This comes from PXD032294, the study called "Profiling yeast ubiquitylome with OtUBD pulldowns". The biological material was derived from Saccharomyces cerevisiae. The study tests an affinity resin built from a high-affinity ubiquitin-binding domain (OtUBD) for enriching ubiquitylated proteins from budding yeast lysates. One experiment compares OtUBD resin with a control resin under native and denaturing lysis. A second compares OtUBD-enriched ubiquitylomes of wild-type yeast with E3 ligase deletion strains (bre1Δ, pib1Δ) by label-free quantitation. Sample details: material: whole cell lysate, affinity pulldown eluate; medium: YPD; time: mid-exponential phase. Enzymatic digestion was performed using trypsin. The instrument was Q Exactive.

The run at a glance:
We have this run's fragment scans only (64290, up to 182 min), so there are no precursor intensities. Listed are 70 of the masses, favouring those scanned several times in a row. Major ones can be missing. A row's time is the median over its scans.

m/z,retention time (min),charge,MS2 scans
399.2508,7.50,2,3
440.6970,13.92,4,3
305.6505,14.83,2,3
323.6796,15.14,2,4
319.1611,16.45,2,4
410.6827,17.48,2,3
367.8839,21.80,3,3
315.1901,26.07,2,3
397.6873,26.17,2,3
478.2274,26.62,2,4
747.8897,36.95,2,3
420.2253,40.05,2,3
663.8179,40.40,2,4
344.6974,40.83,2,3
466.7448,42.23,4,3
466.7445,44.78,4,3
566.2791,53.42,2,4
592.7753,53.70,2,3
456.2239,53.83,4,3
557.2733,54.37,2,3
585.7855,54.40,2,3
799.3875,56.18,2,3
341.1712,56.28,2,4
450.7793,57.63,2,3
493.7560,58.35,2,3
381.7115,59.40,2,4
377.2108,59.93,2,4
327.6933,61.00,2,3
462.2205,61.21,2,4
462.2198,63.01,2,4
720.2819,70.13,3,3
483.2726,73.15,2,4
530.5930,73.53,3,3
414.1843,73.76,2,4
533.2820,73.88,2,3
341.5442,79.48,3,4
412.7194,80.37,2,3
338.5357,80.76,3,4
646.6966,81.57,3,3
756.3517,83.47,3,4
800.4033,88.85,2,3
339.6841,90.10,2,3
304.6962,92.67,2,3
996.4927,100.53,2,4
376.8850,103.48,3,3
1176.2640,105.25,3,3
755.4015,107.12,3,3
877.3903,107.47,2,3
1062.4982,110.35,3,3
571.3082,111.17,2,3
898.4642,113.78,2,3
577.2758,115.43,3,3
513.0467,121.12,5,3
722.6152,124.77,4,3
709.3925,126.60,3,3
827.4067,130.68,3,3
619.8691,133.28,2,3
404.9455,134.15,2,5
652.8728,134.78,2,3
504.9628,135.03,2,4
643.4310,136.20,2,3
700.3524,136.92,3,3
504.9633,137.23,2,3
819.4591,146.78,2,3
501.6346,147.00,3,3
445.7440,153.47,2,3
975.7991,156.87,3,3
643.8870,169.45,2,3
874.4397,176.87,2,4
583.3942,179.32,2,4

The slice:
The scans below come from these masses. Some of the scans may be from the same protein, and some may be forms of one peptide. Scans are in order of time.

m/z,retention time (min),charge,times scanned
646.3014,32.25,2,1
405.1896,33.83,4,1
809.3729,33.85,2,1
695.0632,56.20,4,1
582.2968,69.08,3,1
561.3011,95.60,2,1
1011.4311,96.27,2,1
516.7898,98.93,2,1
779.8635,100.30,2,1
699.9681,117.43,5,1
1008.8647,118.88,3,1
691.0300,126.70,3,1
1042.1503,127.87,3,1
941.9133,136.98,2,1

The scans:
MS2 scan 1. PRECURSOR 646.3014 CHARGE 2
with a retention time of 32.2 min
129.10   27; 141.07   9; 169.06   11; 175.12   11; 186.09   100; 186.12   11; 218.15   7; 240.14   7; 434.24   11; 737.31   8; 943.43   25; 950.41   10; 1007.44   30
Potential peptides:
1. ANVGNVQ[Deamidated]QM[Oxidation]DAK	0.35
2. ANVGNVQQ[Deamidated]M[Oxidation]DAK	0.30
3. ANVGN[Deamidated]VQQM[Oxidation]DAK	0.20
Positional isomers that this scan does not fully resolve.
Protein: Protein PAL1 (PAL1, Q05518)
Annotated peaks for the leading candidate:
b2 186.09
y9 1007.44
y1-18 129.10
y9-64 943.43
b2-17 169.06
y8 950.41
y6 737.31
y2 218.15

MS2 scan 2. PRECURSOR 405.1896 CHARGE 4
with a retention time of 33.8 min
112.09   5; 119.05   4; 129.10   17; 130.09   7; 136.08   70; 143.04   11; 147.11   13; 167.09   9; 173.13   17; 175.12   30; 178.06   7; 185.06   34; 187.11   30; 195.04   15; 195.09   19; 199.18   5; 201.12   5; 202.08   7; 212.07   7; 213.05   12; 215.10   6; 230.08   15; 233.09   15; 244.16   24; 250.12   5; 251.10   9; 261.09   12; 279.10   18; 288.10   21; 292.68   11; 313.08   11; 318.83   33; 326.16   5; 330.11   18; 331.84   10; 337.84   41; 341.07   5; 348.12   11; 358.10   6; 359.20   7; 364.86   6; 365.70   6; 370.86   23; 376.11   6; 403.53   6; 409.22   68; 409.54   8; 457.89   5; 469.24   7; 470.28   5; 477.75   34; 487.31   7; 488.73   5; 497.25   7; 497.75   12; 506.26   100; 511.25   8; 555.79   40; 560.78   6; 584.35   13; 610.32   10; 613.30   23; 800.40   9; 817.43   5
Potential peptides:
1. DNYDVGHSNEGVRR	0.99
Protein: Protein PAL1 (PAL1, Q05518)
Annotated peaks:
y9(2+) 506.26
imm Y 136.08
y7(2+) 409.22
y9(3+) 337.84
y10(2+) 555.79
y8(2+) 477.75
y8(3+) 318.83
y1 175.12
internal DV-28 187.11
y4(2+) 244.16
y11(2+) 613.30
y10(3+) 370.86
internal GH 195.09
internal YD 279.10
b2 230.08
b2-17 213.05
y9-17(2+) 497.75
internal YD-28 251.10
y7-17 800.40
internal GH-28 167.09
a2 202.08
b2-18 212.07
y4 487.31
y9-18(2+) 497.25
y6(2+) 365.70
b3-17 376.11
internal DV 215.10
y7 817.43
imm R-17 112.09
y4-17 470.28

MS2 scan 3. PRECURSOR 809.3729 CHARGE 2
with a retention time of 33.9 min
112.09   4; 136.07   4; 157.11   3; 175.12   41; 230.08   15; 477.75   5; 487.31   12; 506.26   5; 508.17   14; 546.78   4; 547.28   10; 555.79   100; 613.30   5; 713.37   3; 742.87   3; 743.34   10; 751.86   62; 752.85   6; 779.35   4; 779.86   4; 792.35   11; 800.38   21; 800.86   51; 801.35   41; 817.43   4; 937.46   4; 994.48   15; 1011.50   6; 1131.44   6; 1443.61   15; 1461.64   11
The same neutral mass as scan 2, at another charge and at about the same time. The peaks in common include that scan's b2, y1, y4, y7, y8(2+), y9(2+), y10(2+) and y11(2+).
Potential peptides:
1. DNYDVGHSNEGVRR	0.99
Protein: Protein PAL1 (PAL1, Q05518)
Annotated peaks:
y10(2+) 555.79
y13(2+) 751.86
p-17(2+) 800.86
y1 175.12
y9-17 994.48
b2 230.08
b13 1443.61
b4 508.17
y4 487.31
y13-17(2+) 743.34
y10-17(2+) 547.28
y9 1011.50
b10 1131.44
y9(2+) 506.26
y11(2+) 613.30
y8(2+) 477.75
imm R-17 112.09
y10-18(2+) 546.78
y8-17 937.46
imm Y 136.07
y7 817.43
y6-17 713.37
y1-18 157.11

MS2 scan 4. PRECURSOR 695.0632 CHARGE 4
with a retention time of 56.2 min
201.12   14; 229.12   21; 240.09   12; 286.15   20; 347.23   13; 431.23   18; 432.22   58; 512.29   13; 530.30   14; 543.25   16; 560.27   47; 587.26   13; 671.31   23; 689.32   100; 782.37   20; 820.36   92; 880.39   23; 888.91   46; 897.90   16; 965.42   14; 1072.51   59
Potential peptides:
1. RFESSINTHPHAADGSSYMEQGNNK	0.90
Protein: Exosome complex component SKI6 (SKI6, P46948)
Annotated peaks:
y6 689.32
y7 820.36
b9 1072.51
y4 432.22
y5 560.27
b17-18(2+) 888.91
y6-18 671.31
b14(2+) 782.37
b17(2+) 897.90
y5-17 543.25
internal SI 201.12
y8-18 965.42

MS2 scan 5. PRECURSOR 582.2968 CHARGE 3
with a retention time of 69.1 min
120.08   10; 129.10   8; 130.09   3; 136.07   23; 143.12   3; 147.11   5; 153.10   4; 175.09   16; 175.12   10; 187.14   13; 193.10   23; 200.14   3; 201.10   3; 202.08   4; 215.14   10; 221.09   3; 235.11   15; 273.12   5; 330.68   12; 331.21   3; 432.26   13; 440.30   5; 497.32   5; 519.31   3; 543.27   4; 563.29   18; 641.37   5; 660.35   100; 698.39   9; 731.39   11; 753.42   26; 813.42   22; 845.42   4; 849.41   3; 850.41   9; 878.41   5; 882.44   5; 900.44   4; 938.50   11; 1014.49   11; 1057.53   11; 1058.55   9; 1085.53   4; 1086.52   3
Potential peptides:
1. RLGLGGSGDSNAPMTGVR	0.99
Protein: Protein PAL1 (PAL1, Q05518)
Annotated peaks:
y6 660.35
b9 813.42
y5 563.29
y4 432.26
y6(2+) 330.68
a12 1057.53
b11 1014.49
y7 731.39
y1 175.12
b8 698.39
b7 641.37
b5 497.32
internal SNA 273.12
b4 440.30
b10-18 882.44
b10 900.44
b12 1085.53
y8 845.42
b12(2+) 543.27
internal SN 202.08
y3 331.21

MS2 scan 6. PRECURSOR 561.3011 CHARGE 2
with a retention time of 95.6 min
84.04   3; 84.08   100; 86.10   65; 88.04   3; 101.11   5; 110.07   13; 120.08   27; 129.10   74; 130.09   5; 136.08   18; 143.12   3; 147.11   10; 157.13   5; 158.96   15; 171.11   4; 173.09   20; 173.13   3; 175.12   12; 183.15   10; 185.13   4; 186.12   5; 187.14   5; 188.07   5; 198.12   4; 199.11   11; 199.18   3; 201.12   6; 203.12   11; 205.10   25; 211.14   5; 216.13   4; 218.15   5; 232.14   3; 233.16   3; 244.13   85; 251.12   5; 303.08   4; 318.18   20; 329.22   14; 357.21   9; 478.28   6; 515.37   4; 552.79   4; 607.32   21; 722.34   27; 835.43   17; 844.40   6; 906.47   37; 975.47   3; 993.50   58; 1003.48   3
Potential peptides:
1. KSALDEVFGR	0.99
Protein: Protein PAL1 (PAL1, Q05518)
Annotated peaks:
imm K-17 84.08
imm L/I 86.10
y9 993.50
y8 906.47
y6 722.34
imm F 120.08
y5 607.32
y7 835.43
y1 175.12
b2-17 199.11
y4 478.28
a1 101.11
p-17(2+) 552.79
b2 216.13
b2-18 198.12
y9-18 975.47
imm E-18 84.04
y2 232.14
imm D 88.04

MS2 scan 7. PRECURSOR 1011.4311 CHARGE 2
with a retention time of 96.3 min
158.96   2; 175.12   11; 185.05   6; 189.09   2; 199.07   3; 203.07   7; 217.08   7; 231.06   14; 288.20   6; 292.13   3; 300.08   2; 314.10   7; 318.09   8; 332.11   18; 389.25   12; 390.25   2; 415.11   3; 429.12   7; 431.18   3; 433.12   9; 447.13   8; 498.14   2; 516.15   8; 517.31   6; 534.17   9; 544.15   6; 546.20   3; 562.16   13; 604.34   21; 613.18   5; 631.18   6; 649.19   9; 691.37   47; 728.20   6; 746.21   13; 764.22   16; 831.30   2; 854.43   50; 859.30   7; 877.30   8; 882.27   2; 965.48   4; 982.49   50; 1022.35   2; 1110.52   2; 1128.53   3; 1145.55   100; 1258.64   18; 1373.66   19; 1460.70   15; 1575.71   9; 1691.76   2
Potential peptides:
1. DDTDDSDIYQYSSQTLR	0.99
Protein: Protein PAL1 (PAL1, Q05518)
Annotated peaks:
y9 1145.55
y7 854.43
y8 982.49
y6 691.37
y5 604.34
y11 1373.66
b3 332.11
y10 1258.64
b7 764.22
y12 1460.70
b2 231.06
b5 562.16
b7-18 746.21
y3 389.25
y1 175.12
internal DDSD 433.12
b6 649.19
a5 534.17
y13 1575.71
internal DDS 318.09
b4 447.13
b8 877.30
b4-18 429.12
b3-18 314.10
a2 203.07
internal DT 217.08
b8-18 859.30
b5-18 544.15
y2 288.20
b6-18 631.18
y4 517.31
y8-17 965.48
y9-17 1128.53
internal DT-18 199.07
internal DSDI 431.18
internal YQ 292.13
b9-18 1022.35
internal DDS-18 300.08
internal DT-28 189.09

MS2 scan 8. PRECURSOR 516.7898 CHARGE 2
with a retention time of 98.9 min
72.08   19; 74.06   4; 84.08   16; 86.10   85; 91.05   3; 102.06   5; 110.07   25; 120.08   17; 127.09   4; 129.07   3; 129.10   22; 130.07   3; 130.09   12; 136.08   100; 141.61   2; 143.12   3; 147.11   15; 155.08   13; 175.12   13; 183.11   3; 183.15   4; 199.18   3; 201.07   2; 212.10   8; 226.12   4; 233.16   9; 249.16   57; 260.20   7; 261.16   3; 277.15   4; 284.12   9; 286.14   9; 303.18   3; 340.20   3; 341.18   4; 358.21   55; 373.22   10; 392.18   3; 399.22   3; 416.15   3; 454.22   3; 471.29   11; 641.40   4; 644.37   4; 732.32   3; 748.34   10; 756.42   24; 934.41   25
Potential peptides:
1. YLDGILPNK	0.99
Protein: Fatty acid elongase 3 (ELO3, P40319)
Annotated peaks:
imm Y 136.08
imm L/I 86.10
a2 249.16
y3 358.21
y7 756.42
y1-18 129.10
imm K-17 84.08
y1 147.11
y1-17 130.09
y4 471.29
internal LDG 286.14
internal PN 212.10
b2 277.15
y3-17 341.18
y6 641.40
y2 261.16
internal LDGI 399.22
b3 392.18
y3-18 340.20

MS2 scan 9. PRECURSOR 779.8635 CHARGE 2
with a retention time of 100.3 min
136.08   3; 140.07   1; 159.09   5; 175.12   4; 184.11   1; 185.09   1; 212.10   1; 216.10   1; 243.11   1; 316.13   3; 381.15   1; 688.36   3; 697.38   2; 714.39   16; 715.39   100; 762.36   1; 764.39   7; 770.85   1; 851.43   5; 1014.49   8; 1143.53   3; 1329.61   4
Potential peptides:
1. QTWEYSPEYSIR	0.99
Protein: Alpha-1,2-mannosyltransferase ALG9 (ALG9, P53868)
Annotated peaks:
y8 1014.49
y6 764.39
y7 851.43
imm W 159.09
y1 175.12
y10 1329.61
y9 1143.53
imm Y 136.08
p-18(2+) 770.85
b2-18 212.10

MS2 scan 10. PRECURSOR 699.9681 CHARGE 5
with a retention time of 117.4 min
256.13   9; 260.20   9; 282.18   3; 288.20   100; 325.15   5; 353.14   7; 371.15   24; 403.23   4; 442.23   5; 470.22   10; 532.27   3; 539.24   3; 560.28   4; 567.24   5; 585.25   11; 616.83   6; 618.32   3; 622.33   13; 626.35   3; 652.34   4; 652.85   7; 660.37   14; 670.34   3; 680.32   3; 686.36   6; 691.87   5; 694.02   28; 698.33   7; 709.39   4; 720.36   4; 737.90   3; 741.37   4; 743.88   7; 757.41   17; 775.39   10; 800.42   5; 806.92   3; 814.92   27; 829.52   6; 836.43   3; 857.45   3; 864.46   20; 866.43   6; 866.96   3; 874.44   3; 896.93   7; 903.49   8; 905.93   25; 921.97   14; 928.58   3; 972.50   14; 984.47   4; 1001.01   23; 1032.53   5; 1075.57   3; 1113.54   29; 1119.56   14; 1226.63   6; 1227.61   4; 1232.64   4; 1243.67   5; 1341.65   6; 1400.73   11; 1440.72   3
Potential peptides:
1. NKTELVHGPVTAGLGSSTFLDGAPASSAAIRN[Deamidated]DIK	0.80
Protein: Protein PAL1 (PAL1, Q05518), if the peptide is right
Annotated peaks:
y12(2+) 622.33
b14-17 1400.73
y2 260.20
y15(2+) 743.88
b13(2+) 652.85
y12-17 1226.63
y14(2+) 686.36
y16(2+) 800.42
y12 1243.67
b14(2+) 709.39
b10 1075.57
b18-17(2+) 866.96
b15(2+) 737.90

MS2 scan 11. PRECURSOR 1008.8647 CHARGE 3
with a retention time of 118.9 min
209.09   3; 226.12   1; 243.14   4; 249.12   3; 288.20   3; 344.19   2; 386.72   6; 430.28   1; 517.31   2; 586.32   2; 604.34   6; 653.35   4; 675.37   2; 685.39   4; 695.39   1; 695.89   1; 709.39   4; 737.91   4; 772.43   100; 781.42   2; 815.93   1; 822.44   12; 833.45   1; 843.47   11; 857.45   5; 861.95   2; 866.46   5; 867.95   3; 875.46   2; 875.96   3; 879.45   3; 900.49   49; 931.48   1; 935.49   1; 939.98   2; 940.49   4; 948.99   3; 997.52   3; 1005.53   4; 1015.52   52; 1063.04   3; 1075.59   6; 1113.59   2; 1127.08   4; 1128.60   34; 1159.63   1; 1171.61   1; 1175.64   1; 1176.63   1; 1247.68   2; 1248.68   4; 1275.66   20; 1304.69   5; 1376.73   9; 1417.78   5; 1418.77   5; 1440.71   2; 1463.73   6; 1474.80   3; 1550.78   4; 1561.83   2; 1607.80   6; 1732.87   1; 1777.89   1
Potential peptides:
1. NKTELVHGPVTAGLGSSTFLDGAPASSAAIR	0.99
Protein: Protein PAL1 (PAL1, Q05518)
Annotated peaks:
y8 772.43
y11 1015.52
y10 900.49
y12 1128.60
y13 1275.66
b7 822.44
y9 843.47
y14 1376.73
y17 1607.80
y6 604.34
y8(2+) 386.72
y15 1463.73
b10 1075.59
b18-18(2+) 866.46
b14 1417.78
b13 1304.69
y16 1550.78
b6 685.39
b2 243.14
b19-17(2+) 940.49
b23(2+) 1127.08
b14(2+) 709.39
b15(2+) 737.91
b20(2+) 1005.53
b19(2+) 948.99
b15 1474.80
y11-18 997.52
internal TF 249.12
b21(2+) 1063.04
y2 288.20
b18(2+) isotope 875.96
y7 675.37
b12 1247.68
b19-18(2+) 939.98
b3 344.19
b16(2+) 781.42
b5 586.32
b16 1561.83
b18(2+) 875.46
y5 517.31
y19 1777.89
b2-17 226.12
b11 1176.63
b18-17 1732.87
y4 430.28
b17-18(2+) 815.93

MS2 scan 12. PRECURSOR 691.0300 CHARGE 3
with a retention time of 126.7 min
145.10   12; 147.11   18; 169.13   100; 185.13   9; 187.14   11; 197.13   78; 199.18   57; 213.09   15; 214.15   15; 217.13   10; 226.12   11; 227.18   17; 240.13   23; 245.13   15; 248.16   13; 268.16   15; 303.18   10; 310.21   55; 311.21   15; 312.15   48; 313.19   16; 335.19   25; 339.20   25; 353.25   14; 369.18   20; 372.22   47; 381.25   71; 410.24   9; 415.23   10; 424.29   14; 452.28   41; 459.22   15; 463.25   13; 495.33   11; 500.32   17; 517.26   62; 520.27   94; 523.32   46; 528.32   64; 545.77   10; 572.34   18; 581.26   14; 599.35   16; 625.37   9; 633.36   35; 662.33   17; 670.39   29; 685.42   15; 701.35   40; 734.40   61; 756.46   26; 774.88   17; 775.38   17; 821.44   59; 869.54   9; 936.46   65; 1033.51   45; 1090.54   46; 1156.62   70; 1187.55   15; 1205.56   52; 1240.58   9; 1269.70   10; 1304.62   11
Potential peptides:
1. AAPVLAFPVDGPN[Deamidated]STIGGASTK	0.99
Protein: Protein PAL1 (PAL1, Q05518)
Annotated peaks:
internal PV-28 169.13
y6 520.27
internal PV 197.13
internal APVL 381.25
y10 936.46
internal PVLAF 528.32
y11(2+) 517.26
y8 734.40
y9 821.44
internal PVL 310.21
y13 1205.56
internal PVD 312.15
b6 523.32
y12 1090.54
y11 1033.51
b5 452.28
y15(2+) 701.35
y7 633.36
b7 670.39
b4 339.20
y3 335.19
b3 240.13
internal PVDG 369.18
y1 147.11
y16(2+) isotope 775.38
y16(2+) 774.88
internal FP 245.13
internal FPVD 459.22
y13-18 1187.55
a4 311.21
internal APV 268.16
internal PN[Deamidated] 213.09
a5 424.29
internal PVDGPN[Deamidated] 581.26
y2 248.16
y5 463.25
y14 1304.62
a6 495.33
internal FP-28 217.13
internal AFPV 415.23
y12(2+) 545.77
internal LA 185.13
internal PVLAFP 625.37

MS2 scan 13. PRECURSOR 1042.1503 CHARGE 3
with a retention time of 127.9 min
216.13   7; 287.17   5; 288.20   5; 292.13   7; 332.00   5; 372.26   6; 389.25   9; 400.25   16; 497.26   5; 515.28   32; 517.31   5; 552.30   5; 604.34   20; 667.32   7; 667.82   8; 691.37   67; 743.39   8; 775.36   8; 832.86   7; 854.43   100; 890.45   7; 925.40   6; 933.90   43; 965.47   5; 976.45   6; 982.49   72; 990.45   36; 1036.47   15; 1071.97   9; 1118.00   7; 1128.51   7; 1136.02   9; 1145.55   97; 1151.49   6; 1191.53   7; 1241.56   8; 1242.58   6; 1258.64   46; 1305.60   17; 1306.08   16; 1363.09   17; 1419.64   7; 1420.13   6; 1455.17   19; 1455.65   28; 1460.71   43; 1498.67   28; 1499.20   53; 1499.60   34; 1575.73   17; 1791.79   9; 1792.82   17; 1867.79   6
Against scan 7, the neutral mass is about 1102.58 Da heavier. Shared peaks include scan 7's y5, y6, y7, y8, y9, y10, y12 and y13.
Potential peptides:
1. KSALDEVFGRDDTDDSDIYQYSSQTLR	0.99
Protein: Protein PAL1 (PAL1, Q05518)
Annotated peaks:
y7 854.43
y9 1145.55
y8 982.49
y6 691.37
y10 1258.64
b17(2+) 933.90
y12 1460.71
b18(2+) 990.45
b5 515.28
y26(2+) 1498.67
y5 604.34
y25(2+) 1455.17
y22(2+) 1305.60
y23(2+) 1363.09
y13 1575.73
b4 400.25
p-17(3+) 1036.47
y15 1791.79
b19(2+) 1071.97
b20(2+) 1136.02
y3 389.25
b14(2+) 775.36
b7 743.39
b12(2+) isotope 667.82
b2 216.13
y24(2+) 1419.64
y20(2+) 1191.53
internal YQ 292.13
b15(2+) 832.86
b8 890.45
b12(2+) 667.32
y19(2+) 1118.00
y9-17 1128.51
a4 372.26
b17-17(2+) 925.40
b10(2+) 552.30
y8-17 965.47
b3 287.17
y4 517.31
b5-18 497.26
y2 288.20

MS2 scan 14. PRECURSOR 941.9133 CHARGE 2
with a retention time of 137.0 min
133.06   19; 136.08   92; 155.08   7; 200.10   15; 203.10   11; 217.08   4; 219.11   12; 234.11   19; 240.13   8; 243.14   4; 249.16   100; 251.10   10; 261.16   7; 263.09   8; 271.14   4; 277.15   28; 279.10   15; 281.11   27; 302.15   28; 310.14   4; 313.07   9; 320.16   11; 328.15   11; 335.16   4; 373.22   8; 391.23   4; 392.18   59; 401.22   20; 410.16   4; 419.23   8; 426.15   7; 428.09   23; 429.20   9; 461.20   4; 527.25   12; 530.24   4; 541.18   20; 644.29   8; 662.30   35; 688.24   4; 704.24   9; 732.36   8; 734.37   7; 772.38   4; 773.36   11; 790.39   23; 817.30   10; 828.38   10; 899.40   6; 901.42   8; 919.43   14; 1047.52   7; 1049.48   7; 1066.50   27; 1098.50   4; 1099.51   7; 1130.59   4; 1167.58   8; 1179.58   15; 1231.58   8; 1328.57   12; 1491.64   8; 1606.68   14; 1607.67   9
Potential peptides:
1. YIDYC[Methylthio]LFEKPTETTN	0.99
Protein: Alpha-1,2-mannosyltransferase ALG9 (ALG9, P53868)
Annotated peaks:
a2 249.16
imm Y 136.08
b3 392.18
y6 662.30
b2 277.15
y9 1066.50
internal DYC[Methylthio] 428.09
y7 790.39
internal IDYC[Methylthio] 541.18
y1 133.06
y2 234.11
internal DY 279.10
y10 1179.58
y13 1606.68
y8 919.43
y11 1328.57
internal PTE 328.15
internal TT 203.10
y7-17 773.36
internal DY-28 251.10
internal YC[Methylthio] 313.07
b5 704.24
internal PTET 429.20
y12 1491.64
y8-18 901.42
internal C[Methylthio]L 263.09
y6-18 644.29
internal LF 261.16
internal YC[Methylthio]L 426.15
y9-17 1049.48
y2-17 217.08
y7-18 772.38
internal PTE-18 310.14
y3 335.16
internal PTETT 530.24
internal C[Methylthio]LF 410.16

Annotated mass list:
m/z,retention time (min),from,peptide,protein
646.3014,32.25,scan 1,ANVGNVQ[Deamidated]QM[Oxidation]DAK (site uncertain),PAL1
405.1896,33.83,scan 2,DNYDVGHSNEGVRR,PAL1
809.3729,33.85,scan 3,DNYDVGHSNEGVRR,PAL1
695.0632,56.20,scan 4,RFESSINTHPHAADGSSYMEQGNNK,SKI6
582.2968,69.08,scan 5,RLGLGGSGDSNAPMTGVR,PAL1
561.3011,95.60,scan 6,KSALDEVFGR,PAL1
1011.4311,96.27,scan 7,DDTDDSDIYQYSSQTLR,PAL1
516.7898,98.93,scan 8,YLDGILPNK,ELO3
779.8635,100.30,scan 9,QTWEYSPEYSIR,ALG9
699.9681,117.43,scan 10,NKTELVHGPVTAGLGSSTFLDGAPASSAAIRN[Deamidated]DIK (uncertain),"PAL1, if the peptide is right"
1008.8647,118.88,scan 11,NKTELVHGPVTAGLGSSTFLDGAPASSAAIR,PAL1
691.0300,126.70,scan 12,AAPVLAFPVDGPN[Deamidated]STIGGASTK,PAL1
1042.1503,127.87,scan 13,KSALDEVFGRDDTDDSDIYQYSSQTLR,PAL1
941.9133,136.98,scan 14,YIDYC[Methylthio]LFEKPTETTN,ALG9

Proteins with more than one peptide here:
- Scans 1, 2, 3, 5, 6, 7, 11, 12 and 13: 8 peptides of Protein PAL1 (PAL1, Q05518). These scans cover residues 270-318, 329-371, 395-412 and 420-433 of its 499 residues. Scan 10 may belong here too.
- Scans 9 and 14: 2 peptides of Alpha-1,2-mannosyltransferase ALG9 (ALG9, P53868). These scans cover residues 51-62 and 541-555 of its 555 residues.